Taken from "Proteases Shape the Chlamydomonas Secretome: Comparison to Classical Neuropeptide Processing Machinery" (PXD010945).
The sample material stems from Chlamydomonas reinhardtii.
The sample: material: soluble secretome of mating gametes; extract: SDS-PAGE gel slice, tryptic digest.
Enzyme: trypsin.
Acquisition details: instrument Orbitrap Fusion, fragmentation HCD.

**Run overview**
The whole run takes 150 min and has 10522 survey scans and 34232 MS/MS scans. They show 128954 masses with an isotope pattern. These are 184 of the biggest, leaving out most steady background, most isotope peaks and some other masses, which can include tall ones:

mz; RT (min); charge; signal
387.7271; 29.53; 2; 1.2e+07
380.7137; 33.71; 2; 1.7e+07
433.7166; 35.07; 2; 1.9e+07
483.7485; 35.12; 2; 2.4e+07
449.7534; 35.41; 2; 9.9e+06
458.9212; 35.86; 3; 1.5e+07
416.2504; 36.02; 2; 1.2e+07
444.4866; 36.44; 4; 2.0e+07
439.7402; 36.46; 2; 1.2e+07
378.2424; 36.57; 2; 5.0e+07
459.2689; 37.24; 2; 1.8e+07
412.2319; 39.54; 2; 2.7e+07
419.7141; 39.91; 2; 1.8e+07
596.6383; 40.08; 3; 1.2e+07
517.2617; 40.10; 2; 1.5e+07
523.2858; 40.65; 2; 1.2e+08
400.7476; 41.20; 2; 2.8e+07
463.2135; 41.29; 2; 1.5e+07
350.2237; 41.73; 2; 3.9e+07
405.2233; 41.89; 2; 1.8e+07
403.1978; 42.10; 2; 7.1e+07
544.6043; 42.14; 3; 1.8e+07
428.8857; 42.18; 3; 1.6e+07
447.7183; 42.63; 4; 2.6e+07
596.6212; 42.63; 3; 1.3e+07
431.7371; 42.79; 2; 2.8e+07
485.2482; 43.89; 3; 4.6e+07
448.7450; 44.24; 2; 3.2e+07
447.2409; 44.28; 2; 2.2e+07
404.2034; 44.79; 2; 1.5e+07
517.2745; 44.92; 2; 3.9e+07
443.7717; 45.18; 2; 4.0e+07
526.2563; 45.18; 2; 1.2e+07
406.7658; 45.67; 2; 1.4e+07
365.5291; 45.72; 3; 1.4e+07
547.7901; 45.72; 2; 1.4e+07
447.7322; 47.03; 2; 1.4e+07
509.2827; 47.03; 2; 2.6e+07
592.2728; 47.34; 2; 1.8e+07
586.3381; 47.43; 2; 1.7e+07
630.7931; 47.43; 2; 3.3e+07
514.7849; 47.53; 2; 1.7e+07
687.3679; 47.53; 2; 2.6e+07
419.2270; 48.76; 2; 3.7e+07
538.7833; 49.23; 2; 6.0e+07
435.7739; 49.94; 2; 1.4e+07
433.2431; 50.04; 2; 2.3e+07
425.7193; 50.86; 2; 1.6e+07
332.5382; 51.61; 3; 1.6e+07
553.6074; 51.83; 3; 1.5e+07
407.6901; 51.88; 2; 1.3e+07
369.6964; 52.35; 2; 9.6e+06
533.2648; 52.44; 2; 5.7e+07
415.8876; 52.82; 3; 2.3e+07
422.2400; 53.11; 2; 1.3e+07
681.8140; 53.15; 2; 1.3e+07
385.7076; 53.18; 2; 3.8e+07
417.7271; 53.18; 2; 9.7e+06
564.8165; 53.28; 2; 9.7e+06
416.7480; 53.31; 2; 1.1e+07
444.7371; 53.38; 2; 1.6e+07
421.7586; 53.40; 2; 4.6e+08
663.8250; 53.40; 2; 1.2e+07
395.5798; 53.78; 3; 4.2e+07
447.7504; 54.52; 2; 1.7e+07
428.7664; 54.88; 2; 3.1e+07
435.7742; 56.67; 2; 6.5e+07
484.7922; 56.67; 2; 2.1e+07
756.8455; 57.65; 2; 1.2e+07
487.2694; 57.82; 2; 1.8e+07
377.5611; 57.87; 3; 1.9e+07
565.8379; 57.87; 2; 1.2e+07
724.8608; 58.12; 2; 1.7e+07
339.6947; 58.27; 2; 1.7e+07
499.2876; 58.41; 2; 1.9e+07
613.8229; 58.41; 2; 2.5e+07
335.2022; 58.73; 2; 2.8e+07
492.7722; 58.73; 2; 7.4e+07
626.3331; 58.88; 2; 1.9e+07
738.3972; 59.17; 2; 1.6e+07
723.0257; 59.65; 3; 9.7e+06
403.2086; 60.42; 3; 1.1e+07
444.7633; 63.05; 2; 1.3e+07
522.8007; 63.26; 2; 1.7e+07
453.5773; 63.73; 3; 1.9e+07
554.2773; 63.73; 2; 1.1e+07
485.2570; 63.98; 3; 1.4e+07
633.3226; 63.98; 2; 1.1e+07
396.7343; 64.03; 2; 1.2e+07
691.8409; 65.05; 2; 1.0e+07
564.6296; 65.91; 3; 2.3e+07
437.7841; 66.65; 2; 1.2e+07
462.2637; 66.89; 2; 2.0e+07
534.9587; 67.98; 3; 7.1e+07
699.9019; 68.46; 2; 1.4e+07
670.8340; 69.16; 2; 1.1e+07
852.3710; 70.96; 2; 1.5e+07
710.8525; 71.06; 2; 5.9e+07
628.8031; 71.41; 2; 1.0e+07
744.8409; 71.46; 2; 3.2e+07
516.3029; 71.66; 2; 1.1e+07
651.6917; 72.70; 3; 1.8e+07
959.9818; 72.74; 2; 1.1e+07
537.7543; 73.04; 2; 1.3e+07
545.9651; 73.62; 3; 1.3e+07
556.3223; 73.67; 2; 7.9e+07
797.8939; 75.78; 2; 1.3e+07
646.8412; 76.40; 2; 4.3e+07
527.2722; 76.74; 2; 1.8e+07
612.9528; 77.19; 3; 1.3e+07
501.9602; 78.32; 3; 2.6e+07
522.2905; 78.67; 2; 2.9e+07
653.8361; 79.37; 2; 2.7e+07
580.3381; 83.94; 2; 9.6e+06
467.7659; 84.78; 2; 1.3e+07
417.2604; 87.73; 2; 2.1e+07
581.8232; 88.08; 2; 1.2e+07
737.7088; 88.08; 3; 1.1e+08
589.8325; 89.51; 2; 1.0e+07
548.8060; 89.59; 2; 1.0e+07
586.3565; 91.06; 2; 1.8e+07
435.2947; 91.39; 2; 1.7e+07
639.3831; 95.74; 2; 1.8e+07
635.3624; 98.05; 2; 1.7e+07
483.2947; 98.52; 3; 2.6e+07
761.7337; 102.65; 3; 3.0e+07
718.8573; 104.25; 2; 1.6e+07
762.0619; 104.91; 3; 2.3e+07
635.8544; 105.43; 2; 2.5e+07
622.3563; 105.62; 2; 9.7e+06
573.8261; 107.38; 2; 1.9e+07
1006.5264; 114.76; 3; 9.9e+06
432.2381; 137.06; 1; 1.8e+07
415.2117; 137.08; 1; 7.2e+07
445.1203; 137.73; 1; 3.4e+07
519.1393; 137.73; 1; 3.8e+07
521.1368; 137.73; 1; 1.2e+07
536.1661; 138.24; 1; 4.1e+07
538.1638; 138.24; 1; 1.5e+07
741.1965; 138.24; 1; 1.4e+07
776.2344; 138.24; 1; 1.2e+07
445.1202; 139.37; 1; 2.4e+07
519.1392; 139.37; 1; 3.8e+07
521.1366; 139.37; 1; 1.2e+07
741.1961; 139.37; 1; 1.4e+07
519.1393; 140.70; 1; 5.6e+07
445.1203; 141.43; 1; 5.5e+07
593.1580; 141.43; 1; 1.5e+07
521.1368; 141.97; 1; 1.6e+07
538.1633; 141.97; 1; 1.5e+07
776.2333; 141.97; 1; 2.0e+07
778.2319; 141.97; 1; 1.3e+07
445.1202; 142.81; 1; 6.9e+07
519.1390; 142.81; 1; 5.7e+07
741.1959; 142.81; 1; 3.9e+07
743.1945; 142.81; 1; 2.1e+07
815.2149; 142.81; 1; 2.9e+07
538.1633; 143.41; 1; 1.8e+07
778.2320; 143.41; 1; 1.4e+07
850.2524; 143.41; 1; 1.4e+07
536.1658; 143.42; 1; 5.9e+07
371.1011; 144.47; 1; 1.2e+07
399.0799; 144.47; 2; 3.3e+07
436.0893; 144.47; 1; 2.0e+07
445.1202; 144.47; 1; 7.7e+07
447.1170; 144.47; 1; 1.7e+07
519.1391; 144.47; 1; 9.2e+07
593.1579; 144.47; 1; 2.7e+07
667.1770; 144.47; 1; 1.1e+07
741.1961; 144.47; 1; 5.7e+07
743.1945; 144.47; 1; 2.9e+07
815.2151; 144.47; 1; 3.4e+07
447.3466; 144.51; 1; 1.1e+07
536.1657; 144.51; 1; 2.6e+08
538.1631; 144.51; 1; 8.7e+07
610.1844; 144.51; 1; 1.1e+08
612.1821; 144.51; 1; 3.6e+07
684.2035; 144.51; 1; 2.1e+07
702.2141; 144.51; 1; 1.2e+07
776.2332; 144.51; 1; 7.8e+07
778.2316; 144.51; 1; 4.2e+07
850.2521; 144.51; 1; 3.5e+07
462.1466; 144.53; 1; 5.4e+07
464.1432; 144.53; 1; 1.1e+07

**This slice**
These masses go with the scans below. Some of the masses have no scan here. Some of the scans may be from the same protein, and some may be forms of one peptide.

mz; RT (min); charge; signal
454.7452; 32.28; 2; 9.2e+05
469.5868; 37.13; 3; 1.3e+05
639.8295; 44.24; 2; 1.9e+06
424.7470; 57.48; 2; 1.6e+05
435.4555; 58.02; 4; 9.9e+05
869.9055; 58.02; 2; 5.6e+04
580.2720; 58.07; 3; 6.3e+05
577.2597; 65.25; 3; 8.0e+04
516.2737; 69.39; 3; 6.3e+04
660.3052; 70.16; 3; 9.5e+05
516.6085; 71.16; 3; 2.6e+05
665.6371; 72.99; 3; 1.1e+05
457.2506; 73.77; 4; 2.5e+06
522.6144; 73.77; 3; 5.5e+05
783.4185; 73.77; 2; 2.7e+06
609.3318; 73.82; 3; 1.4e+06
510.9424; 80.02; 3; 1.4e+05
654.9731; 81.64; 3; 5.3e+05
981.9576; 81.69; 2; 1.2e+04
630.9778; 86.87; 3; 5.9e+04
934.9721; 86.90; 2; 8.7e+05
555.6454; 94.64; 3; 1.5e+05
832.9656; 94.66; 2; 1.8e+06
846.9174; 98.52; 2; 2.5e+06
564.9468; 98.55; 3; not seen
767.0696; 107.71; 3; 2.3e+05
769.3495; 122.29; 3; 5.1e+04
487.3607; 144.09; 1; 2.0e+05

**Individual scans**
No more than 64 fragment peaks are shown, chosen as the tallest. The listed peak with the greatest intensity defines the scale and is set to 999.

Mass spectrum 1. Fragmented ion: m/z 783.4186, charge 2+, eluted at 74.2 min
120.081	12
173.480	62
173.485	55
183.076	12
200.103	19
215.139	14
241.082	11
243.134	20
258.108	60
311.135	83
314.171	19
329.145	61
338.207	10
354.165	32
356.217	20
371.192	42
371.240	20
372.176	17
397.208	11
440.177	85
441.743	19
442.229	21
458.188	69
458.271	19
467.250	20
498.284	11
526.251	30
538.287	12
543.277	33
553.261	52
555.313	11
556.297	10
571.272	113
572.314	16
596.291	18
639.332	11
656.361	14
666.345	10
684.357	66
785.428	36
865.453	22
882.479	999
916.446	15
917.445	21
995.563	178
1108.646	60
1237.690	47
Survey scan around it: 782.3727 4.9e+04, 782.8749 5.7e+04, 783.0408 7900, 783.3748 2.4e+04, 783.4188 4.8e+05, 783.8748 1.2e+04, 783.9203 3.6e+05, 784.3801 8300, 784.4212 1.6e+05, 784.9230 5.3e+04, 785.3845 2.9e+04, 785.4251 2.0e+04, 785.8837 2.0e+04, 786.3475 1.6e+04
Assignment: EAQELLPGGVNSPVR
ID confidence: almost certain, 99%
Not ruled out: none found
Protein: Glutamate-1-semialdehyde 2,1-aminomutase, chloroplastic (GSA, Q39566)
Peaks accounted for: 882.479 = y(9)+, 995.563 = y(10)+, 571.272 = b(5)+, 440.177 = b(4)-H2O+, 311.135 = b(3)-H2O+, 458.188 = b(4)+, 684.357 = b(6)+, 329.145 = b(3)+, 1108.646 = y(11)+, 258.108 = internal QE, 553.261 = b(5)-H2O+, 1237.690 = y(12)+, 371.192 = internal QEL, 785.428 = y(8)+, 543.277 = a(5)+, 865.453 = y(9)-NH3+, 442.229 = internal AQEL, 243.134 = internal EL, 356.217 = internal ELL, 371.240 = y(3)+, 458.271 = y(4)+, 200.103 = internal AQ, 441.743 = y(9)++, 572.314 = y(5)+, 215.139 = internal EL-CO, 656.361 = a(6)+, 183.076 = b(2)-H2O+, 498.284 = y(10)++, 666.345 = b(6)-H2O+, 338.207 = internal ELL-H2O

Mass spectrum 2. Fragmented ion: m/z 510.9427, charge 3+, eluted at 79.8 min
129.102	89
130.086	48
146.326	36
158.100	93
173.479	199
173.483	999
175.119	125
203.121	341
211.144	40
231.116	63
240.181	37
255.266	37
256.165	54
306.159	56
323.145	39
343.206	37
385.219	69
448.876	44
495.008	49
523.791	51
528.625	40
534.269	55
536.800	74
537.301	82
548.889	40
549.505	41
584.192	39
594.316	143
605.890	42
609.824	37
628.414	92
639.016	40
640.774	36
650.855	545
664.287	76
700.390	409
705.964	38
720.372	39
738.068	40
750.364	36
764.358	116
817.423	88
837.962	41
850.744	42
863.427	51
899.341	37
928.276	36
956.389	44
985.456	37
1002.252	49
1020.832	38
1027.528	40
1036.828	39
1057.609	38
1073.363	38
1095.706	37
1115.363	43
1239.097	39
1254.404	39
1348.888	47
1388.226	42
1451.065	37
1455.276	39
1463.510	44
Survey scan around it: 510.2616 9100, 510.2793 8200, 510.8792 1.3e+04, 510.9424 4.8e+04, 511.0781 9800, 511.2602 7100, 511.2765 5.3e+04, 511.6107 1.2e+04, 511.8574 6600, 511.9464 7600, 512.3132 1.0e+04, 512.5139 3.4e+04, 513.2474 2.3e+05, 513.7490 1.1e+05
Assignment: MVIDRVPSVEMVR
ID confidence: almost certain, 98%
Not ruled out: none found
Protein: Glutamate-1-semialdehyde 2,1-aminomutase, chloroplastic (GSA, Q39566)
Peaks accounted for: 650.855 = y(11)++, 700.390 = y(12)++, 594.316 = y(10)++, 175.119 = y(1)+, 817.423 = y(7)+, 537.301 = y(9)++ M+1, 536.800 = y(9)++, 385.219 = internal IDR, 231.116 = b(2)+, 534.269 = y(4)+, 720.372 = y(6)+

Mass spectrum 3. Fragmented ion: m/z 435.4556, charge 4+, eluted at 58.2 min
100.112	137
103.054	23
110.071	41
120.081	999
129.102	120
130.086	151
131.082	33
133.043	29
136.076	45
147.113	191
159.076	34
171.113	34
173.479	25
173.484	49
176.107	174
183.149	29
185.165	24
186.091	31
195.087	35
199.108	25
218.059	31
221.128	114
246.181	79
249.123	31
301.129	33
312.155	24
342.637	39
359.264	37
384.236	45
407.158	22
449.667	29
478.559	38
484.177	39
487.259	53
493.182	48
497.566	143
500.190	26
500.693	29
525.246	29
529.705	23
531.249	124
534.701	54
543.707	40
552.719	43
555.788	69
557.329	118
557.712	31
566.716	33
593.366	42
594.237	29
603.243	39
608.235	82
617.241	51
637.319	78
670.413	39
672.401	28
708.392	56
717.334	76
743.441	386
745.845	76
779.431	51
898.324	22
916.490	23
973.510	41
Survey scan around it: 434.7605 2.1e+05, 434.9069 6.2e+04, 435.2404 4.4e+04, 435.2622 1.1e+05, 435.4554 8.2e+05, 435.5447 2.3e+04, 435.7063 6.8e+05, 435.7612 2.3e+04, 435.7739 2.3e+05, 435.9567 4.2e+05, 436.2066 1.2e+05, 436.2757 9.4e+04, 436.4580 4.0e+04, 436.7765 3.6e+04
Assignment: FTGC(cam)YHGHADSFLVK
ID confidence: almost certain, 99%
Not ruled out: none found
Protein: Glutamate-1-semialdehyde 2,1-aminomutase, chloroplastic (GSA, Q39566)
Peaks accounted for: 120.081 = immonium F, 147.113 = y(1)+, 130.086 = y(1)-NH3+, 497.566 = y(13)+++, 531.249 = y(14)+++, 129.102 = y(1)-H2O+, 221.128 = a(2)+, 608.235 = b(11)-H2O++, 246.181 = y(2)+, 637.319 = y(11)++, 745.845 = y(13)++, 717.334 = y(12)++, 555.788 = y(10)++, 708.392 = y(6)+, 487.259 = y(9)++, 617.241 = b(11)++, 779.431 = y(7)+, 136.076 = immonium Y, 593.366 = y(5)+, 110.071 = immonium H, 973.510 = y(9)+, 478.559 = y(12)+++, 359.264 = y(3)+, 195.087 = internal HG, 159.076 = internal TG, 131.082 = internal TG-CO, 301.129 = internal YH, 249.123 = b(2)+, 218.059 = internal GC(cam), 133.043 = immonium C(cam), 916.490 = y(8)+

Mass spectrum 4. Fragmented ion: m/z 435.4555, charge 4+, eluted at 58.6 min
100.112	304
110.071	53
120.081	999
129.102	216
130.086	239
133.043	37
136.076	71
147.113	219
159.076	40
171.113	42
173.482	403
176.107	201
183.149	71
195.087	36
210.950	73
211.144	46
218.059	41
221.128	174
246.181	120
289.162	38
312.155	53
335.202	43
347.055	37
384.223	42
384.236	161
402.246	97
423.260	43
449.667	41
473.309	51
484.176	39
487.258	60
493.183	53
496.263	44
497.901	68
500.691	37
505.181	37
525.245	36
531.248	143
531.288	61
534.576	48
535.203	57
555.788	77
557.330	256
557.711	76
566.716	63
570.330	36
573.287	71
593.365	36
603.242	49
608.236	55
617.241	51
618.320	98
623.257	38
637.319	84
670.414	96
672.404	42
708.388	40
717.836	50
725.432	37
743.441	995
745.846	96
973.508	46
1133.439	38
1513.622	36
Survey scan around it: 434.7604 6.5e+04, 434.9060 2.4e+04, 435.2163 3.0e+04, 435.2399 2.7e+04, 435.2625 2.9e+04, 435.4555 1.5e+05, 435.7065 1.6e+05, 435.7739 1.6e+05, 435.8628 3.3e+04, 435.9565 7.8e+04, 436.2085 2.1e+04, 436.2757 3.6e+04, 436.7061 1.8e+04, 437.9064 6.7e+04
The same precursor as scan 3 and at about the same time. Recurring here: that scan's y(5)+, y(6)+, y(9)+, y(9)++, y(10)++, y(11)++, y(13)++ and y(14)+++.
Assignment: FTGC(cam)YHGHADSFLVK
ID confidence: almost certain, 99%
Not ruled out: none found
Protein: Glutamate-1-semialdehyde 2,1-aminomutase, chloroplastic (GSA, Q39566)
Peaks accounted for: 120.081 = immonium F, 130.086 = y(1)-NH3+, 147.113 = y(1)+, 129.102 = y(1)-H2O+, 221.128 = a(2)+, 531.248 = y(14)+++, 246.181 = y(2)+, 745.846 = y(13)++, 637.319 = y(11)++, 555.788 = y(10)++, 136.076 = immonium Y, 487.258 = y(9)++, 608.236 = b(11)-H2O++, 110.071 = immonium H, 617.241 = b(11)++, 973.508 = y(9)+, 708.388 = y(6)+, 133.043 = immonium C(cam), 593.365 = y(5)+

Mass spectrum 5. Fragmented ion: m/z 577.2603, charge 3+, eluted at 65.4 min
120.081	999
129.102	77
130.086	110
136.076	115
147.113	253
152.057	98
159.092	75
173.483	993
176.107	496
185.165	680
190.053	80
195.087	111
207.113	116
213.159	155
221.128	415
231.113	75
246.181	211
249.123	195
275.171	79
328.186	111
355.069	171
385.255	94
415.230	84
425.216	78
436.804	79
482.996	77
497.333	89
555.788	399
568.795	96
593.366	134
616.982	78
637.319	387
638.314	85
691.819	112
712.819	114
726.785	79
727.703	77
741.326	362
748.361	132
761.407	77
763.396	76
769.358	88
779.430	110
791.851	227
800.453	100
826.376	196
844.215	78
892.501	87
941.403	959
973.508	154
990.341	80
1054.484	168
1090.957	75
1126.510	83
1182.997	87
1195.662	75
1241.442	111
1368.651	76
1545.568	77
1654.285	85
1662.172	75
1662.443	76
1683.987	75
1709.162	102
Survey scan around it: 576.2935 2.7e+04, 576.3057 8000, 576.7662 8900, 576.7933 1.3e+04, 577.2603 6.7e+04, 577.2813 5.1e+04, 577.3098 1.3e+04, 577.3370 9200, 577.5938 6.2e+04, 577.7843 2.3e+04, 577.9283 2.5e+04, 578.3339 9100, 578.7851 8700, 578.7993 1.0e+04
Against scan 4, the neutral mass is about 9.03 Da lighter. Shared peaks include that scan's y(1)+, y(2)+, y(5)+, y(9)+, y(10)++ and y(11)++. Moved by the same mass, divided by the ion's charge: that scan's y(13)++ to 741.326.
Assignment: FTGC(triox)YHGHADSFLVK
ID confidence: highly likely, 90%
Not ruled out: none found
Protein: Glutamate-1-semialdehyde 2,1-aminomutase, chloroplastic (GSA, Q39566)
Peaks accounted for: 120.081 = immonium F, 221.128 = a(2)+, 555.788 = y(10)++, 637.319 = y(11)++, 741.326 = y(13)++, 147.113 = y(1)+, 791.851 = y(14)++, 246.181 = y(2)+, 249.123 = b(2)+, 973.508 = y(9)+, 593.366 = y(5)+, 136.076 = immonium Y, 712.819 = y(12)++, 779.430 = y(7)+, 130.086 = y(1)-NH3+, 129.102 = y(1)-H2O+, 231.113 = b(2)-H2O+

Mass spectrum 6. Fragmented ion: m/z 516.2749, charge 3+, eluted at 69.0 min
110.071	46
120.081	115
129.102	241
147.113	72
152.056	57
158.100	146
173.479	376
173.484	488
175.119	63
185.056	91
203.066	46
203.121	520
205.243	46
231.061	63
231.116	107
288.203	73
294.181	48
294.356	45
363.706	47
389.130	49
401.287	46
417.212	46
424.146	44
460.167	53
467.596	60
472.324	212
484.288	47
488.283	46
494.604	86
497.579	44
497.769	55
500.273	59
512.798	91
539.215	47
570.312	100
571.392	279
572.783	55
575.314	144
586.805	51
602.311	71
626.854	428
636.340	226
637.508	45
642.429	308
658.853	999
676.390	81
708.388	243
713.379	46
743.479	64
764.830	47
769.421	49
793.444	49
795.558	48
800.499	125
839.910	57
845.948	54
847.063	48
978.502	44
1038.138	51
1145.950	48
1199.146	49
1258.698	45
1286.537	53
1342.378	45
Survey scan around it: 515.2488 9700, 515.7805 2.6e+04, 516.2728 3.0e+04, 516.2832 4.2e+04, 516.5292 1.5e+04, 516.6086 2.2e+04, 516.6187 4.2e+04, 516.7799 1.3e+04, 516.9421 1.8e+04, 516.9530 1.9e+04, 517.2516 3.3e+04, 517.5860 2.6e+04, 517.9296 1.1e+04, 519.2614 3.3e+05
Compared with scan 2, the neutral mass is about 16.00 Da heavier. Recurring here: that scan's b(2)+ and y(1)+. Shifted by that mass, divided by the ion's charge: scan 2's y(10)++ to 602.311, y(11)++ to 658.853, y(12)++ to 708.388.
Assignment: MVIDRVPSVEM(ox)VR
ID confidence: highly likely, 90%
Not ruled out: none found
Protein: Glutamate-1-semialdehyde 2,1-aminomutase, chloroplastic (GSA, Q39566)
Peaks accounted for: 658.853 = y(11)++, 203.121 = a(2)+, 626.854 = y(11)-CH4SO++, 708.388 = y(12)++, 231.116 = b(2)+, 570.312 = y(10)-CH4SO++, 676.390 = y(12)-CH4SO++, 602.311 = y(10)++, 175.119 = y(1)+, 769.421 = y(7)-CH4SO+, 793.444 = b(7)-H2O+, 484.288 = internal VIDR, 417.212 = y(7)++

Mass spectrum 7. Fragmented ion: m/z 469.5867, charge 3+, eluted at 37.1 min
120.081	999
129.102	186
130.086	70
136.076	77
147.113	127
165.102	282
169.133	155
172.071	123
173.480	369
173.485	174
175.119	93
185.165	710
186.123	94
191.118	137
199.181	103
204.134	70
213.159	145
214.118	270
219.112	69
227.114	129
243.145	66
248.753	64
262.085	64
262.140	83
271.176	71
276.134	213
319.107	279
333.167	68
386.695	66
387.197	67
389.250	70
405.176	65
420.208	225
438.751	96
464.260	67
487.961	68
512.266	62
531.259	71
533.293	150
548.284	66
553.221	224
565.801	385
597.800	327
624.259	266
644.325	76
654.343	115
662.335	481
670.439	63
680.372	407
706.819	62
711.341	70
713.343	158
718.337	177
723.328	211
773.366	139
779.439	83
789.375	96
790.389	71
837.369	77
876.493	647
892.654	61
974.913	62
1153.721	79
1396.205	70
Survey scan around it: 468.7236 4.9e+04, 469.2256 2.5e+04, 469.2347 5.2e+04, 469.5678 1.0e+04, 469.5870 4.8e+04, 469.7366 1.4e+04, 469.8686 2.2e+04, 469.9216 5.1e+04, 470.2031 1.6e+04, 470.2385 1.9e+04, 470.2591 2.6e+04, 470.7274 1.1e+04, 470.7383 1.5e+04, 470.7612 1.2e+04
Assignment: VIGGGM(ox)PVGAYGGKK
ID confidence: almost certain, 98%
Not ruled out: none found
Protein: Glutamate-1-semialdehyde 2,1-aminomutase, chloroplastic (GSA, Q39566)
Peaks accounted for: 185.165 = a(2)+, 876.493 = y(9)+, 680.372 = y(7)+, 565.801 = y(13)-CH4SO++, 597.800 = y(13)++, 319.107 = internal GGGM(ox), 129.102 = y(1)-H2O+, 213.159 = b(2)+, 147.113 = y(1)+, 172.071 = internal GGG, 654.343 = y(14)++, 438.751 = y(9)++, 779.439 = y(8)+, 136.076 = immonium Y, 531.259 = b(6)+, 130.086 = y(1)-NH3+, 389.250 = y(4)+, 243.145 = internal GGK, 262.085 = internal GGM(ox), 512.266 = y(10)++
Further peaks fit a co-eluting peptide: VNVAC(cam)MSR [z=2] - 175.119 = y(1)+, 214.118 = b(2)+, 553.221 = y(4)+, 624.259 = y(5)+, 723.328 = y(6)+, 837.369 = y(7)+

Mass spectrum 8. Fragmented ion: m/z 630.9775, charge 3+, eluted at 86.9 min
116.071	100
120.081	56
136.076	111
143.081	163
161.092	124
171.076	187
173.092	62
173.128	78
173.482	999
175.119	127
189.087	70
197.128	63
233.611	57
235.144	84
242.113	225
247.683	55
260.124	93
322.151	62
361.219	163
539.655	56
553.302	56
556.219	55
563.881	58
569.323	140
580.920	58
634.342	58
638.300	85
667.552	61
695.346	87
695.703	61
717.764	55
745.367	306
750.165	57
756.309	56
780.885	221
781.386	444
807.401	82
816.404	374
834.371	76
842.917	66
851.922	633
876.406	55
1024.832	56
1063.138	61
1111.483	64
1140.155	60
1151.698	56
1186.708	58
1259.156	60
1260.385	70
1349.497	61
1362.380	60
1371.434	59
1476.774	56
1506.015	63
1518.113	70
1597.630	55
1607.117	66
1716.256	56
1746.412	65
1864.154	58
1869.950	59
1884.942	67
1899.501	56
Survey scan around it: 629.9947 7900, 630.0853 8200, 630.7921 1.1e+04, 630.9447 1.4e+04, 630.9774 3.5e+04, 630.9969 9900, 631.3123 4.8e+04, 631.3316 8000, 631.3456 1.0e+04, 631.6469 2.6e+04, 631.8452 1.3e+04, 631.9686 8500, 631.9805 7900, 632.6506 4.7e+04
Assignment: STAAATLTATYNNLDSVR, carrying a sodium ion in place of a proton (+21.982 Da) at an undetermined site
ID confidence: about even, 40%
Not ruled out: other - about even, 60%
Protein: Glutamate-1-semialdehyde 2,1-aminomutase, chloroplastic (GSA, Q39566), if the peptide is right
Peaks accounted for: 851.922 = y(16)++, 816.404 = y(15)++, 745.367 = y(13)++, 242.113 = b(3)-H2O+, 780.885 = y(14)++, 171.076 = b(2)-H2O+, 361.219 = y(3)+, 175.119 = y(1)+, 161.092 = a(2)+, 136.076 = immonium Y, 260.124 = b(3)+, 638.300 = y(11)++, 807.401 = y(15)-H2O++, 189.087 = b(2)+, 842.917 = y(16)-H2O++

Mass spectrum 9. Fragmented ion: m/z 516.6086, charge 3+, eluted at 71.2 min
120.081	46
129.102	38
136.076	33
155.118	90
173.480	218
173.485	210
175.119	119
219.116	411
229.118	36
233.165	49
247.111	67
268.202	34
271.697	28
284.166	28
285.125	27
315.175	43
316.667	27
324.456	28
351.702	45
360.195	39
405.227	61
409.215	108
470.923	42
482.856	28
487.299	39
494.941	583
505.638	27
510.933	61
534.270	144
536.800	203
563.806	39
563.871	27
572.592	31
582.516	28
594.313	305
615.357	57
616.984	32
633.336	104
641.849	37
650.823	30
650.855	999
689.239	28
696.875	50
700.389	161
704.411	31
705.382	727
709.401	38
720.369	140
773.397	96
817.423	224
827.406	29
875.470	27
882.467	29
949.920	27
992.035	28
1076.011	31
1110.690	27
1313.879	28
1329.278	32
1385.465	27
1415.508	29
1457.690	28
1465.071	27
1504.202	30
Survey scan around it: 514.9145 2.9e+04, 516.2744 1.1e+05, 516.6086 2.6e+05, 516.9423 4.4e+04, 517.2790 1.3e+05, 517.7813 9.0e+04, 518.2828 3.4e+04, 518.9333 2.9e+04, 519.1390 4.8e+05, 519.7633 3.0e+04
Assignment: M(ox)VIDRVPSVEMVR picked at isotope +1
ID confidence: almost certain, 99%
Not ruled out: none found
Protein: Glutamate-1-semialdehyde 2,1-aminomutase, chloroplastic (GSA, Q39566)
Peaks accounted for: 650.855 = y(11)++, 494.941 = parent-CH4SO+++, 219.116 = a(2)+, 594.313 = y(10)++, 817.423 = y(7)+, 536.800 = y(9)++, 700.389 = y(12)++, 534.270 = y(4)+, 720.369 = y(6)+, 175.119 = y(1)+, 409.215 = y(7)++, 633.336 = y(5)+, 247.111 = b(2)+, 405.227 = y(3)+, 360.195 = b(3)+, 641.849 = y(11)-H2O++, 229.118 = internal ID

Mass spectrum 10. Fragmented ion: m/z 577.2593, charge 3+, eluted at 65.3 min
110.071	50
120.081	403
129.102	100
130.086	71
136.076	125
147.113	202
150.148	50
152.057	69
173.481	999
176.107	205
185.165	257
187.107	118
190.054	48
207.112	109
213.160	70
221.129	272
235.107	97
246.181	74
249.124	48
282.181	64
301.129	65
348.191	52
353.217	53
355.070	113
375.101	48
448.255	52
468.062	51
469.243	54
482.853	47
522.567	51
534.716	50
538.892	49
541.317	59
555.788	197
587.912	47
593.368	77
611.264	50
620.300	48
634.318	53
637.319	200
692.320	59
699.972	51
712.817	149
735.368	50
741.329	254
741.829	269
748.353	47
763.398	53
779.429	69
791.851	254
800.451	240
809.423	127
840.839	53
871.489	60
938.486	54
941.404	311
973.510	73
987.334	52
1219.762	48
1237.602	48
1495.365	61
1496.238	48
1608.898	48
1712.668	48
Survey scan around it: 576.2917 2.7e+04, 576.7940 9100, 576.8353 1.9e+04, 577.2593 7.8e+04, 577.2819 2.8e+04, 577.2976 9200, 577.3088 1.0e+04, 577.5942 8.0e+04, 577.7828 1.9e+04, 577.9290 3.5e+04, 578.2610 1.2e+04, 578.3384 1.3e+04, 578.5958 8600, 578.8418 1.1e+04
Same precursor as scan 5 and at about the same time. Shared peaks include scan 5's y(5)+, y(7)+, y(9)+, y(10)++, y(11)++, y(12)++, y(13)++ and y(14)++.
Assignment: FTGC(triox)YHGHADSFLVK
ID confidence: highly likely, 90%
Not ruled out: none found
Protein: Glutamate-1-semialdehyde 2,1-aminomutase, chloroplastic (GSA, Q39566)
Peaks accounted for: 120.081 = immonium F, 221.129 = a(2)+, 741.829 = y(13)++ M+1, 791.851 = y(14)++, 741.329 = y(13)++, 147.113 = y(1)+, 637.319 = y(11)++, 555.788 = y(10)++, 712.817 = y(12)++, 136.076 = immonium Y, 129.102 = y(1)-H2O+, 593.368 = y(5)+, 246.181 = y(2)+, 973.510 = y(9)+, 130.086 = y(1)-NH3+, 779.429 = y(7)+, 348.191 = internal SFL, 110.071 = immonium H, 249.124 = b(2)+

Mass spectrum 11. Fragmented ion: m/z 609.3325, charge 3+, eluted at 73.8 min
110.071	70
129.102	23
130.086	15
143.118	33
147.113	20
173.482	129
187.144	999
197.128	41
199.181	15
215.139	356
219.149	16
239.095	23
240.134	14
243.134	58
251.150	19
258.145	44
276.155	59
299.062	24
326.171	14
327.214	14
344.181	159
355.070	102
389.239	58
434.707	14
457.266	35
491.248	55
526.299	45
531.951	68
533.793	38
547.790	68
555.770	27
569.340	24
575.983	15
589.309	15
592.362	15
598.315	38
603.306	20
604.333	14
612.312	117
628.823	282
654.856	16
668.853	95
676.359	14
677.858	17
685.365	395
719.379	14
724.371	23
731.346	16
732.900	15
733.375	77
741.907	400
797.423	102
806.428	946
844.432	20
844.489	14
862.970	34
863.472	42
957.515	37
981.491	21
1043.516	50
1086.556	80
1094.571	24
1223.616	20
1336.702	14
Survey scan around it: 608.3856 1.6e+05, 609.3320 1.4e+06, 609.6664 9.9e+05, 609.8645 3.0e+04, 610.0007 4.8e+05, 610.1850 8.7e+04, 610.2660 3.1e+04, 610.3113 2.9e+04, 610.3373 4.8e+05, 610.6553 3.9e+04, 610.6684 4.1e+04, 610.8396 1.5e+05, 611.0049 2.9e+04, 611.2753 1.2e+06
Assignment: TLEILGRPGAYEHLEK
ID confidence: almost certain, 99%
Not ruled out: none found
Protein: Glutamate-1-semialdehyde 2,1-aminomutase, chloroplastic (GSA, Q39566)
Peaks accounted for: 187.144 = a(2)+, 806.428 = y(14)++, 741.907 = y(13)++, 685.365 = y(12)++, 215.139 = b(2)+, 628.823 = y(11)++, 344.181 = b(3)+, 797.423 = y(14)-H2O++, 110.071 = immonium H, 276.155 = y(2)+, 243.134 = internal LE, 389.239 = y(3)+, 1043.516 = y(9)+, 526.299 = y(4)+, 258.145 = y(2)-H2O+, 863.472 = y(15)++ M+1, 197.128 = b(2)-H2O+, 457.266 = b(4)+, 862.970 = y(15)++, 129.102 = y(1)-H2O+, 147.113 = y(1)+, 251.150 = internal HL, 130.086 = y(1)-NH3+, 732.900 = y(13)-H2O++, 676.359 = y(12)-H2O++, 327.214 = internal LGR, 719.379 = b(13)++, 326.171 = b(3)-H2O+

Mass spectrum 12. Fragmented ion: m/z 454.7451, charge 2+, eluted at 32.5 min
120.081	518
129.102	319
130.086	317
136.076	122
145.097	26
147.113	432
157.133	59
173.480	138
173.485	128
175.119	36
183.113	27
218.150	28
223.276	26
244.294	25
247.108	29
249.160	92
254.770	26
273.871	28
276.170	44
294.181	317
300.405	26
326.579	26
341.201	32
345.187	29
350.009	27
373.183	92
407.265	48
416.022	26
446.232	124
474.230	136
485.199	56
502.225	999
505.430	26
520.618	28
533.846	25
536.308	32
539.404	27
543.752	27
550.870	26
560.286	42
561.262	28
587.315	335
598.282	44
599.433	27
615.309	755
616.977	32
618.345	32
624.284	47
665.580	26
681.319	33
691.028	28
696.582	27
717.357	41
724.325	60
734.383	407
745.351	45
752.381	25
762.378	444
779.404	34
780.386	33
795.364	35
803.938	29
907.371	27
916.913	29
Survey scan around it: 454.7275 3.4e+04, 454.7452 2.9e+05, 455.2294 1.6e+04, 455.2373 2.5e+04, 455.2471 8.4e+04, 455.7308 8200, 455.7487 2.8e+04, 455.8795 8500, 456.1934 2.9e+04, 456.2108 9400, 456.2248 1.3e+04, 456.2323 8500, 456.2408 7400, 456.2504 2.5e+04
Assignment: RSEEIFK
ID confidence: almost certain, 99%
Not ruled out: none found
Protein: Glutamate-1-semialdehyde 2,1-aminomutase, chloroplastic (GSA, Q39566)
Peaks accounted for: 502.225 = b(4)+, 615.309 = b(5)+, 120.081 = immonium F, 762.378 = b(6)+, 147.113 = y(1)+, 734.383 = a(6)+, 587.315 = a(5)+, 129.102 = y(1)-H2O+, 294.181 = y(2)+, 130.086 = y(1)-NH3+, 474.230 = a(4)+, 446.232 = parent-NH3++, 373.183 = b(3)+, 485.199 = b(4)-NH3+, 407.265 = y(3)+, 745.351 = b(6)-NH3+, 598.282 = b(5)-NH3+, 276.170 = y(2)-H2O+, 536.308 = y(4)+, 345.187 = a(3)+, 752.381 = y(6)+

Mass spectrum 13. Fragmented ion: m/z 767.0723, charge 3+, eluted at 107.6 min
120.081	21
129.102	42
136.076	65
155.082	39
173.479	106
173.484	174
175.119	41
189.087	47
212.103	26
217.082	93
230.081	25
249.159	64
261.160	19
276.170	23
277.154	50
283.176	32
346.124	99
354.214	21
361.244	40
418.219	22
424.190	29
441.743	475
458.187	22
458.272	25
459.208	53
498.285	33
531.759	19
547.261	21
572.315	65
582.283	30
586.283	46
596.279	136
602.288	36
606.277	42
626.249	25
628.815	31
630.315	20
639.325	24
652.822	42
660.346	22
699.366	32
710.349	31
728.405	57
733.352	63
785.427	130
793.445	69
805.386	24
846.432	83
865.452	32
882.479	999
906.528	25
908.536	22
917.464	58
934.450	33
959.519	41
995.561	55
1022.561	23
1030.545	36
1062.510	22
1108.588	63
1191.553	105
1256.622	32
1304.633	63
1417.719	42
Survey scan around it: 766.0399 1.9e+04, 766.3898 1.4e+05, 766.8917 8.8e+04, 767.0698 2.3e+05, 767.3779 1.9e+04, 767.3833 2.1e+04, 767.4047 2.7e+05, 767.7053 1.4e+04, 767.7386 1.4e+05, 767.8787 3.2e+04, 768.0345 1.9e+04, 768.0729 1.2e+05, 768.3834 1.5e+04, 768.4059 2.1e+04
Against scan 1, this peptide measures about 733.37 Da heavier. Shared peaks include that scan's y(4)+, y(5)+, y(8)+, y(9)+, y(9)++, y(10)+ and y(10)++. Shifted by that mass: that scan's b(3)+ to 1062.510 (b(9)+ here), b(4)+ to 1191.553 (b(10)+ here), b(5)+ to 1304.633 (b(11)+ here), b(6)+ to 1417.719 (b(12)+ here).
Assignment: SEEIFKEAQELLPGGVNSPVR
ID confidence: almost certain, 99%
Not ruled out: none found
Protein: Glutamate-1-semialdehyde 2,1-aminomutase, chloroplastic (GSA, Q39566)
Peaks accounted for: 882.479 = y(9)+, 441.743 = y(9)++, 596.279 = b(10)++, 785.427 = y(8)+, 1191.553 = b(10)+, 346.124 = b(3)+, 217.082 = b(2)+, 572.315 = y(5)+, 1304.633 = b(11)+, 728.405 = y(7)+, 995.561 = y(10)+, 459.208 = b(4)+, 189.087 = a(2)+, 606.277 = b(5)+, 1417.719 = b(12)+, 652.822 = b(11)++, 175.119 = y(1)+, 155.082 = internal PG, 498.285 = y(10)++, 934.450 = b(8)+, 865.452 = y(9)-NH3+, 212.103 = internal PGG, 458.272 = y(4)+, 276.170 = internal FK, 1062.510 = b(9)+, 458.187 = internal EAQE, 120.081 = immonium F, 354.214 = y(3)-NH3+, 531.759 = b(9)++, 261.160 = internal IF

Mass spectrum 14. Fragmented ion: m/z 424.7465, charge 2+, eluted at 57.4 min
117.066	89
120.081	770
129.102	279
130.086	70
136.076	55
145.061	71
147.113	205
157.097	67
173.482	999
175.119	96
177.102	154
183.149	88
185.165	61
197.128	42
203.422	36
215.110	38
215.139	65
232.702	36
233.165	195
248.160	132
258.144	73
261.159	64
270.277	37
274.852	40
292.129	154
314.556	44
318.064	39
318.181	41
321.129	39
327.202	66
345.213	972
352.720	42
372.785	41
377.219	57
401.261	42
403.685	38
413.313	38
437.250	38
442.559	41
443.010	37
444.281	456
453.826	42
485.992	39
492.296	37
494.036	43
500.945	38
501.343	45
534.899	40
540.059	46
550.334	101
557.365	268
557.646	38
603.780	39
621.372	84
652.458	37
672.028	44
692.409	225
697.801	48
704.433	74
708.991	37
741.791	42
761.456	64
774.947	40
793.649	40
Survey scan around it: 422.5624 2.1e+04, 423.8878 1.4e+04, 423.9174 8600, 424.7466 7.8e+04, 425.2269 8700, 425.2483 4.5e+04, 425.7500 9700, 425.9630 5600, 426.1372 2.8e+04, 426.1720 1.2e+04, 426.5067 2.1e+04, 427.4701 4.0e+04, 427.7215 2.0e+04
Assignment: SGFIVPTK
ID confidence: almost certain, 99%
Not ruled out: none found
Protein: Glutamate-1-semialdehyde 2,1-aminomutase, chloroplastic (GSA, Q39566)
Peaks accounted for: 345.213 = y(3)+, 120.081 = immonium F, 444.281 = y(4)+, 129.102 = y(1)-H2O+, 557.365 = y(5)+, 147.113 = y(1)+, 233.165 = internal FI-CO, 292.129 = b(3)+, 248.160 = y(2)+, 117.066 = a(2)+, 704.433 = y(6)+, 145.061 = b(2)+, 130.086 = y(1)-NH3+, 327.202 = y(3)-H2O+, 761.456 = y(7)+, 261.159 = internal FI, 197.128 = internal VP, 352.720 = y(6)++, 318.181 = internal GFI

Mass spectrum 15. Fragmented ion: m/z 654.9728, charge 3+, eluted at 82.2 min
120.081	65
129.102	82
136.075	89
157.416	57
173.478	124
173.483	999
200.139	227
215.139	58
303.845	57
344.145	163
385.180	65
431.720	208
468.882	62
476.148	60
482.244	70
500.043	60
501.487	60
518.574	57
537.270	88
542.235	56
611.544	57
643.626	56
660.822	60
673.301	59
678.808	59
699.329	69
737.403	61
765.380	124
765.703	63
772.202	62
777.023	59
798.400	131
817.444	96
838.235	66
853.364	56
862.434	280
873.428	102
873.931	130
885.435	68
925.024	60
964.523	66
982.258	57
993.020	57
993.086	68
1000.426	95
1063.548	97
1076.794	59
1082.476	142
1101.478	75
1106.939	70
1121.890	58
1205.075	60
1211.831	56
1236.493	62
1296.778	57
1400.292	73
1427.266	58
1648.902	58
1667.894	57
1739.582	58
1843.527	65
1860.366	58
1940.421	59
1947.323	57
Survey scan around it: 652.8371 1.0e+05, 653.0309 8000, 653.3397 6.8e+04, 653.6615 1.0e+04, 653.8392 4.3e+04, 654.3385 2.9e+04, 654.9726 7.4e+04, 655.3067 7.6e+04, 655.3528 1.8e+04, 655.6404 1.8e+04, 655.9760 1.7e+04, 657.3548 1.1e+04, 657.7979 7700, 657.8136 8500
Assignment: GC(cam)AQEHFGITPDLTTMGK
ID confidence: highly likely, 90%
Not ruled out: none found
Protein: Glutamate-1-semialdehyde 2,1-aminomutase, chloroplastic (GSA, Q39566)
Peaks accounted for: 862.434 = y(8)+, 431.720 = y(8)++, 873.931 = y(16)++ M+1, 765.380 = y(7)+, 873.428 = y(16)++, 1000.426 = b(9)+, 537.270 = y(5)+, 129.102 = y(1)-H2O+, 1101.478 = b(10)+, 482.244 = y(9)++, 120.081 = immonium F, 542.235 = b(10)-H2O++

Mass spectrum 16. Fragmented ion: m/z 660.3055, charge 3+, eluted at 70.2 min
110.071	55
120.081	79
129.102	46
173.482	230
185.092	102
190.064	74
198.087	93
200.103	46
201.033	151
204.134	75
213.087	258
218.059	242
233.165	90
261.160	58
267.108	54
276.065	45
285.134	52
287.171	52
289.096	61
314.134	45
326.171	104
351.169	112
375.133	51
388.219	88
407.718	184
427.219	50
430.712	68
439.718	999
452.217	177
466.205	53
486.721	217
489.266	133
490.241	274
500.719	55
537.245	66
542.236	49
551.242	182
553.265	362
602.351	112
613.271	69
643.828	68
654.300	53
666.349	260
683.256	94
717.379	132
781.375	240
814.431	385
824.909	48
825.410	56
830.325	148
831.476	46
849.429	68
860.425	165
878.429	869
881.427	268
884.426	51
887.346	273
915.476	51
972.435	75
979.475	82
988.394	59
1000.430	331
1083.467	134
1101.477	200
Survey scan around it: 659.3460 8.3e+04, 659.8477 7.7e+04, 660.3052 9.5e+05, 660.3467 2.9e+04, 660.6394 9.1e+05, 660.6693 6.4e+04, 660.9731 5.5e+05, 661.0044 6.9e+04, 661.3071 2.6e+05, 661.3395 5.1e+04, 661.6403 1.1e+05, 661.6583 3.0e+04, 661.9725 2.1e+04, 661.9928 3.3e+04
Against scan 15, this peptide measures about 16.00 Da heavier. Shared peaks include scan 15's b(9)+ and b(10)+. Shifted by that mass, divided by the ion's charge: scan 15's y(5)+ to 553.265, y(7)+ to 781.375, y(8)+ to 878.429, y(8)++ to 439.718, y(9)++ to 490.241.
Assignment: GC(cam)AQEHFGITPDLTTM(ox)GK
ID confidence: almost certain, 99%
Not ruled out: none found
Protein: Glutamate-1-semialdehyde 2,1-aminomutase, chloroplastic (GSA, Q39566)
Peaks accounted for: 439.718 = y(8)++, 878.429 = y(8)+, 814.431 = y(8)-CH4SO+, 553.265 = y(5)+, 1000.430 = b(9)+, 490.241 = y(9)++, 887.346 = b(8)+, 881.427 = y(16)++, 666.349 = y(6)+, 213.087 = internal PD, 218.059 = b(2)+, 781.375 = y(7)+, 1101.477 = b(10)+, 407.718 = y(8)-CH4SO++, 551.242 = b(10)++, 452.217 = y(4)+, 860.425 = y(8)-H2O+, 830.325 = b(7)+, 1083.467 = b(10)-H2O+, 489.266 = y(5)-CH4SO+, 717.379 = y(7)-CH4SO+, 351.169 = y(3)+, 602.351 = y(6)-CH4SO+, 326.171 = internal PDL, 185.092 = internal PD-CO, 683.256 = b(6)+, 388.219 = y(4)-CH4SO+, 979.475 = y(9)+, 120.081 = immonium F, 972.435 = a(9)+, 204.134 = y(2)+, 190.064 = a(2)+, 430.712 = y(8)-H2O++, 849.429 = y(16)-CH4SO++, 289.096 = b(3)+, 110.071 = immonium H, 500.719 = b(9)++, 267.108 = internal EH, 466.205 = internal AQEH, 654.300 = parent-H2O+++, 287.171 = y(3)-CH4SO+, 285.134 = internal HF, 915.476 = y(9)-CH4SO+, 427.219 = internal ITPD, 542.236 = b(10)-H2O++, 129.102 = y(1)-H2O+, 200.103 = internal AQ, 314.134 = internal TPD

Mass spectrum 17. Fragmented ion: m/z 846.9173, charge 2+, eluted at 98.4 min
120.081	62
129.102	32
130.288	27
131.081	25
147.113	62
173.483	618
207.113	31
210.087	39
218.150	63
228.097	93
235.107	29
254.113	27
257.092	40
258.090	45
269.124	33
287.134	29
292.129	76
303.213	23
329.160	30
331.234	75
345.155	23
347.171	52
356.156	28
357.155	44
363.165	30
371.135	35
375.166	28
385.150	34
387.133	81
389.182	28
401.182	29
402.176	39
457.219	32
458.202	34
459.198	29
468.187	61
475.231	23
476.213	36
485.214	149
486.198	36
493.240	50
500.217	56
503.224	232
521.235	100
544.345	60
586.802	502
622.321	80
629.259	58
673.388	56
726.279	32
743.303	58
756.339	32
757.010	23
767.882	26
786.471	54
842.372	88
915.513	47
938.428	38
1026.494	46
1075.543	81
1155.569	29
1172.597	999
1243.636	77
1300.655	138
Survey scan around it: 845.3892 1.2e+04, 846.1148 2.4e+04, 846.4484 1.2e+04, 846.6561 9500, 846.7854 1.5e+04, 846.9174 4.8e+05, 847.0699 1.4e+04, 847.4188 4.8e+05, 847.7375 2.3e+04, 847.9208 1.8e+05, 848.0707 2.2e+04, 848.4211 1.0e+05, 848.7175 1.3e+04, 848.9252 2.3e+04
Assignment: GTSFGAPC(cam)ELENVLAK
ID confidence: almost certain, 99%
Not ruled out: none found
Protein: Glutamate-1-semialdehyde 2,1-aminomutase, chloroplastic (GSA, Q39566)
Peaks accounted for: 1172.597 = y(10)+, 586.802 = y(10)++, 503.224 = b(6)-H2O+, 1300.655 = y(12)+, 521.235 = b(6)+, 228.097 = b(3)-H2O+, 387.133 = internal PC(cam)E, 1075.543 = y(9)+, 622.321 = y(11)++, 1243.636 = y(11)+, 292.129 = internal SFG, 331.234 = y(3)+, 218.150 = y(2)+, 120.081 = immonium F, 147.113 = y(1)+, 544.345 = y(5)+, 743.303 = internal PC(cam)ELEN, 629.259 = internal PC(cam)ELE, 673.388 = y(6)+, 500.217 = internal PC(cam)EL, 786.471 = y(7)+, 493.240 = a(6)+, 915.513 = y(8)+, 258.090 = internal PC(cam), 129.102 = y(1)-H2O+, 207.113 = internal SF-CO, 363.165 = internal SFGA, 1155.569 = y(10)-NH3+, 235.107 = internal SF, 375.166 = b(4)-H2O+, 767.882 = y(14)++, 131.081 = a(2)+

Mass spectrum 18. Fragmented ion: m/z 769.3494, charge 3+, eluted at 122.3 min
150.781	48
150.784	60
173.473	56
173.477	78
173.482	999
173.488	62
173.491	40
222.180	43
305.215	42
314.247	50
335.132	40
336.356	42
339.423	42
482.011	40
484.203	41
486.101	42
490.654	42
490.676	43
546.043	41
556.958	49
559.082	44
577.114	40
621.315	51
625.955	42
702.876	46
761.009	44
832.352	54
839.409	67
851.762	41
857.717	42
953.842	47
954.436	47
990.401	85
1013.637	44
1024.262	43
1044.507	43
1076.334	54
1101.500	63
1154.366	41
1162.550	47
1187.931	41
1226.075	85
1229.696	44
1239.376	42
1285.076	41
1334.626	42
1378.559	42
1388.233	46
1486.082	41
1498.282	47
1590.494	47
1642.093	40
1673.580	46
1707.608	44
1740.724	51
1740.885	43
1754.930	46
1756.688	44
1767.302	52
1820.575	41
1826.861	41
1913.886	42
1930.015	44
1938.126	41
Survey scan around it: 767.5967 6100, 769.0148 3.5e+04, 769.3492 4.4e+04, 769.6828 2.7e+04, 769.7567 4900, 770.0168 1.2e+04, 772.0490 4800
Assignment: EIC(cam)TAEGAVLC(cam)FDEVMTGFR picked at isotope +1
ID confidence: more likely than not, 80%
Not ruled out: other - less likely, 20%
Protein: Glutamate-1-semialdehyde 2,1-aminomutase, chloroplastic (GSA, Q39566), if the peptide is right
Peaks accounted for: 839.409 = y(7)+, 1101.500 = y(9)+, 832.352 = b(8)+, 954.436 = y(8)+, 1044.507 = b(10)+

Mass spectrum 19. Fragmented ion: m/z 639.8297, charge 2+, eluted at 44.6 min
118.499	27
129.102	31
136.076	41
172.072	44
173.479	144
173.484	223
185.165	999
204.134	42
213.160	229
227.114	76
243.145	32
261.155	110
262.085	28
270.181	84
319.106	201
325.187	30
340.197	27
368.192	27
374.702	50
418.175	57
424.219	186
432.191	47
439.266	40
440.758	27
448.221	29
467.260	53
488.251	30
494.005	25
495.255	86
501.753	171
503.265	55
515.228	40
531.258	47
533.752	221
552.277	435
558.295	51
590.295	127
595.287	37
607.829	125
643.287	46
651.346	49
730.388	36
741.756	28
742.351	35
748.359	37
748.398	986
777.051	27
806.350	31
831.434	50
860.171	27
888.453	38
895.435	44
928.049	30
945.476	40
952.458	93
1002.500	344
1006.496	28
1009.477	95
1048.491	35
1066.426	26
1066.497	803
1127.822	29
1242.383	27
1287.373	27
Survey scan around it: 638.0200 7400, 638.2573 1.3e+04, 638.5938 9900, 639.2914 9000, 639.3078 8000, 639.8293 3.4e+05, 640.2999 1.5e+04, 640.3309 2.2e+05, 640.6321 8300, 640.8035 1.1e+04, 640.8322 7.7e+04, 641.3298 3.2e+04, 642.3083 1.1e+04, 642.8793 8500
Compared with scan 7, the neutral mass is about 128.09 Da lighter. Shared peaks include that scan's b(2)+ and b(6)+. Moved by the same mass, divided by the ion's charge: that scan's y(4)+ to 261.155 (y(3)+ here), y(7)+ to 552.277 (y(6)+ here), y(8)+ to 651.346 (y(7)+ here), y(9)+ to 748.398 (y(8)+ here), y(9)++ to 374.702 (y(8)++ here).
Assignment: VIGGGM(ox)PVGAYGGK
ID confidence: almost certain, 99%
Not ruled out: none found
Protein: Glutamate-1-semialdehyde 2,1-aminomutase, chloroplastic (GSA, Q39566)
Peaks accounted for: 185.165 = a(2)+, 748.398 = y(8)+, 1066.497 = y(12)+, 552.277 = y(6)+, 1002.500 = y(12)-CH4SO+, 213.160 = b(2)+, 533.752 = y(12)++, 319.106 = internal GGGM(ox), 424.219 = y(4)+, 501.753 = y(12)-CH4SO++, 590.295 = y(13)++, 607.829 = parent-CH4SO++, 261.155 = y(3)+, 1009.477 = y(11)+, 952.458 = y(10)+, 495.255 = y(5)+, 270.181 = b(3)+, 503.265 = a(6)+, 467.260 = b(6)-CH4SO+, 558.295 = y(13)-CH4SO++, 831.434 = y(9)-CH4SO+, 374.702 = y(8)++, 651.346 = y(7)+, 531.258 = b(6)+, 895.435 = y(9)+, 172.072 = internal GGG, 204.134 = y(2)+, 136.076 = immonium Y, 945.476 = y(11)-CH4SO+, 888.453 = y(10)-CH4SO+, 243.145 = y(3)-H2O+, 129.102 = y(1)-H2O+, 488.251 = internal PVGAY, 325.187 = internal PVGA, 448.221 = y(9)++, 262.085 = internal GGM(ox)

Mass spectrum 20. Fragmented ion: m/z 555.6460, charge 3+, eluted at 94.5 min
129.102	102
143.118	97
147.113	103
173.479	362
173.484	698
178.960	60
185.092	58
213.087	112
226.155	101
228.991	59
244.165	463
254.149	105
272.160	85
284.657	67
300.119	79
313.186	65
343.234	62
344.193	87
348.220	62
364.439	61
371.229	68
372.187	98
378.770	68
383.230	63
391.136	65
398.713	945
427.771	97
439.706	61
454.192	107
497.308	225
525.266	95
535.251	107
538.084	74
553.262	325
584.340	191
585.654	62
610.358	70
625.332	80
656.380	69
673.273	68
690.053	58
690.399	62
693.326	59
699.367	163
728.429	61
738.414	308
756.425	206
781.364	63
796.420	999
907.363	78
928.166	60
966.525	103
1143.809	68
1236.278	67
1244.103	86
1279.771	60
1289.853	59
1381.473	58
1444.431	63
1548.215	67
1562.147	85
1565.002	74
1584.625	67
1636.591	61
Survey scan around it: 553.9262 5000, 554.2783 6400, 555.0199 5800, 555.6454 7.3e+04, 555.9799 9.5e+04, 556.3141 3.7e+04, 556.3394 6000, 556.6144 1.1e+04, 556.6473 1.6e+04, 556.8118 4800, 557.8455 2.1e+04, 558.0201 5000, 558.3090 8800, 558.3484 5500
Assignment: AGSGVITLGLPDSPGVPK
ID confidence: almost certain, 99%
Not ruled out: none found
Protein: Glutamate-1-semialdehyde 2,1-aminomutase, chloroplastic (GSA, Q39566)
Peaks accounted for: 796.420 = y(8)+, 398.713 = y(8)++, 244.165 = y(2)+, 553.262 = internal PDSPGV, 738.414 = b(9)-H2O+, 497.308 = y(5)+, 756.425 = b(9)+, 584.340 = y(6)+, 699.367 = y(7)+, 213.087 = internal PD, 454.192 = internal PDSPG, 254.149 = internal PGV, 147.113 = y(1)+, 966.525 = y(10)+, 129.102 = y(1)-H2O+, 226.155 = y(2)-H2O+, 372.187 = b(5)+, 344.193 = a(5)+, 272.160 = internal TLG, 300.119 = internal PDS, 371.229 = internal GVIT, 383.230 = y(4)-NH3+, 343.234 = y(3)+, 728.429 = a(9)+, 185.092 = internal SP

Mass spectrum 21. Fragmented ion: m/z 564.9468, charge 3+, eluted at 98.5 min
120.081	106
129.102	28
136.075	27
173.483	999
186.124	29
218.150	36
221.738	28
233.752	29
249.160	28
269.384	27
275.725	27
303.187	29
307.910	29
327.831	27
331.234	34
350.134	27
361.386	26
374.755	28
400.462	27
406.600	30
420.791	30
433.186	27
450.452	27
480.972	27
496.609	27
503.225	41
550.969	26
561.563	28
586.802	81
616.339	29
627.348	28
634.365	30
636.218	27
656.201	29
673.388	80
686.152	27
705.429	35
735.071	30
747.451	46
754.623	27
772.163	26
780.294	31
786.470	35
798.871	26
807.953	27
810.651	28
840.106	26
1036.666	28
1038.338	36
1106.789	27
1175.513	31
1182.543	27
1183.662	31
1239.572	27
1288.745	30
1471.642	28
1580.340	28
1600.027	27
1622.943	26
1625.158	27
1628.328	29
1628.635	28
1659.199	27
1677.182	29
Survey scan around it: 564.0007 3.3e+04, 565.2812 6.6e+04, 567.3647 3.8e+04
Same neutral mass as scan 17, at another charge and at about the same time. The peaks in common include scan 17's y(2)+, y(3)+, y(6)+, y(7)+ and y(10)++.
Assignment: GTSFGAPC(cam)ELENVLAK
ID confidence: highly likely, 90%
Not ruled out: none found
Protein: Glutamate-1-semialdehyde 2,1-aminomutase, chloroplastic (GSA, Q39566)
Peaks accounted for: 120.081 = immonium F, 586.802 = y(10)++, 673.388 = y(6)+, 503.225 = b(6)-H2O+, 218.150 = y(2)+, 786.470 = y(7)+, 331.234 = y(3)+, 129.102 = y(1)-H2O+

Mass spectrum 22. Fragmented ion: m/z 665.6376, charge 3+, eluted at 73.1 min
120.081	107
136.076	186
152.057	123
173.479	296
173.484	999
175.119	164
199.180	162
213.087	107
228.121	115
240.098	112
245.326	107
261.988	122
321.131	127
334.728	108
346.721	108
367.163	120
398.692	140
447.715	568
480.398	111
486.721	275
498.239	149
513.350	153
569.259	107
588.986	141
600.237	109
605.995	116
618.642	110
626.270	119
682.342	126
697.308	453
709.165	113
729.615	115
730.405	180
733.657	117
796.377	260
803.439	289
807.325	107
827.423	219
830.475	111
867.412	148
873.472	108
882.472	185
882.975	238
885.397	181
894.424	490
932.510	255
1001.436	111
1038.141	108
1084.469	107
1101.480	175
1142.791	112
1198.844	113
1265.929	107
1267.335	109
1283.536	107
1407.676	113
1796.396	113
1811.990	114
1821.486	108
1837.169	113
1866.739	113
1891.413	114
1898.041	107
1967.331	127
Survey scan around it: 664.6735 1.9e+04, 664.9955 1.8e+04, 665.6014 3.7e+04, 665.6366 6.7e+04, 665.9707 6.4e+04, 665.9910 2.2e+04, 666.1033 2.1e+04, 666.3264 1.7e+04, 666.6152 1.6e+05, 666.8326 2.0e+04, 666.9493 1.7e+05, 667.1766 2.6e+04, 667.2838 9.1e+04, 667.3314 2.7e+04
Assignment: GC(cam)AQEHFGITPDLTTM(diox)GK
ID confidence: less likely, 35%
Not ruled out: other - more likely than not, 65%
Protein: Glutamate-1-semialdehyde 2,1-aminomutase, chloroplastic (GSA, Q39566), if the peptide is right
Peaks accounted for: 447.715 = y(8)++, 894.424 = y(8)+, 1101.480 = b(10)+, 498.239 = y(9)++, 682.342 = y(6)+, 367.163 = y(3)+, 120.081 = immonium F, 569.259 = y(5)+

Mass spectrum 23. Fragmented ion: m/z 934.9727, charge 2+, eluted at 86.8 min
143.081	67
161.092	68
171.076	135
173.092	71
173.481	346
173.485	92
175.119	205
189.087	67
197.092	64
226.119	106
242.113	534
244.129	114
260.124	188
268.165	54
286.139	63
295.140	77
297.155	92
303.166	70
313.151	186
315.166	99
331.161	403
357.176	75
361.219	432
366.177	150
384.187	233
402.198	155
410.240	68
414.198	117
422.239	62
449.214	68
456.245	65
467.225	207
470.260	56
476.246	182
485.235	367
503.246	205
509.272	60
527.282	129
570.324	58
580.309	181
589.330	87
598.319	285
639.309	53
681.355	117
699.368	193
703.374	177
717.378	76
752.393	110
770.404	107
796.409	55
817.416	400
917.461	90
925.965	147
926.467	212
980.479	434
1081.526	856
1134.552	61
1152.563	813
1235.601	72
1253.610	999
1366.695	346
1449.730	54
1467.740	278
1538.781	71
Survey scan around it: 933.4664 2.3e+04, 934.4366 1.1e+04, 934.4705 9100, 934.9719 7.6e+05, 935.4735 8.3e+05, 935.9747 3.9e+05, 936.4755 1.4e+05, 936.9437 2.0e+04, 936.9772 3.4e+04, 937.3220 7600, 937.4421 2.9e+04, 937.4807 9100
Assignment: STAAATLTATYNNLDSVR
ID confidence: almost certain, 99%
Not ruled out: none found
Protein: Glutamate-1-semialdehyde 2,1-aminomutase, chloroplastic (GSA, Q39566)
Peaks accounted for: 1253.610 = y(11)+, 1081.526 = y(9)+, 1152.563 = y(10)+, 242.113 = b(3)-H2O+, 980.479 = y(8)+, 361.219 = y(3)+, 331.161 = b(4)+, 817.416 = y(7)+, 485.235 = b(6)-H2O+, 1366.695 = y(12)+, 598.319 = b(7)-H2O+, 1467.740 = y(13)+, 384.187 = b(5)-H2O+, 926.467 = parent-H2O++ M+1, 175.119 = y(1)+, 503.246 = b(6)+, 699.368 = b(8)-H2O+, 260.124 = b(3)+, 313.151 = b(4)-H2O+, 476.246 = y(4)+, 703.374 = y(6)+, 402.198 = b(5)+, 925.965 = parent-H2O++, 171.076 = b(2)-H2O+, 244.129 = internal TAA, 770.404 = b(9)-H2O+, 226.119 = internal TAA-H2O, 315.166 = internal TAAA, 589.330 = y(5)+, 717.378 = b(8)+, 1235.601 = y(11)-H2O+, 1538.781 = y(14)+, 173.092 = internal TA, 303.166 = a(4)+, 161.092 = a(2)+, 189.087 = b(2)+, 143.081 = internal AA, 1134.552 = y(10)-H2O+, 796.409 = y(15)-H2O++, 1449.730 = y(13)-H2O+

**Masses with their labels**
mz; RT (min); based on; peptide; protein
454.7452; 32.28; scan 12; RSEEIFK; GSA
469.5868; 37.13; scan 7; VIGGGM(ox)PVGAYGGKK; GSA
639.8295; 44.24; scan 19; VIGGGM(ox)PVGAYGGK; GSA
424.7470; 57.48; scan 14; SGFIVPTK; GSA
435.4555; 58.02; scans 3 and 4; FTGC(cam)YHGHADSFLVK; GSA
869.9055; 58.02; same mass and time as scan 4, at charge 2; FTGC(cam)YHGHADSFLVK; GSA
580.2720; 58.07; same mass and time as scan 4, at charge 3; FTGC(cam)YHGHADSFLVK; GSA
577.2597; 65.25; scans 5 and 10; FTGC(triox)YHGHADSFLVK; GSA
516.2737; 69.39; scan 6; MVIDRVPSVEM(ox)VR; GSA
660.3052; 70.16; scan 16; GC(cam)AQEHFGITPDLTTM(ox)GK; GSA
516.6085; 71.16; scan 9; M(ox)VIDRVPSVEMVR picked at isotope +1; GSA
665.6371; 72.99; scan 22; GC(cam)AQEHFGITPDLTTM(diox)GK (only a guess); GSA, if the peptide is right
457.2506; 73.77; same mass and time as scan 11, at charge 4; TLEILGRPGAYEHLEK; GSA
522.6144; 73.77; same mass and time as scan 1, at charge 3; EAQELLPGGVNSPVR; GSA
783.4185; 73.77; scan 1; EAQELLPGGVNSPVR; GSA
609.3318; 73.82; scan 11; TLEILGRPGAYEHLEK; GSA
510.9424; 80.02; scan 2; MVIDRVPSVEMVR; GSA
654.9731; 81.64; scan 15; GC(cam)AQEHFGITPDLTTMGK; GSA
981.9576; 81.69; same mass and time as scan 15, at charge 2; GC(cam)AQEHFGITPDLTTMGK; GSA
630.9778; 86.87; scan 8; STAAATLTATYNNLDSVR, carrying a sodium ion in place of a proton (+21.982 Da) at an undetermined site (only a guess); GSA, if the peptide is right
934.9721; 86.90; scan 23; STAAATLTATYNNLDSVR; GSA
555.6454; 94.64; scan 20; AGSGVITLGLPDSPGVPK; GSA
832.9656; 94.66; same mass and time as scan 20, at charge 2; AGSGVITLGLPDSPGVPK; GSA
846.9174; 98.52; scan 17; GTSFGAPC(cam)ELENVLAK; GSA
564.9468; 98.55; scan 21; GTSFGAPC(cam)ELENVLAK; GSA
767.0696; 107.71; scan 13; SEEIFKEAQELLPGGVNSPVR; GSA
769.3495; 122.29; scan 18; EIC(cam)TAEGAVLC(cam)FDEVMTGFR picked at isotope +1 (uncertain); GSA, if the peptide is right
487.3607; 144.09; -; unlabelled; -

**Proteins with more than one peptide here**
- Scans 1, 2, 3, 4, 5, 6, 7, 9, 10, 11, 12, 13, 14, 15, 16, 17, 19, 20, 21 and 23: 13 peptides of Glutamate-1-semialdehyde 2,1-aminomutase, chloroplastic (GSA, Q39566). These scans cover residues 41-62, 120-148, 176-226, 248-255, 286-318 and 349-364 of its 463 residues. Scans 8, 18 and 22 may belong here too.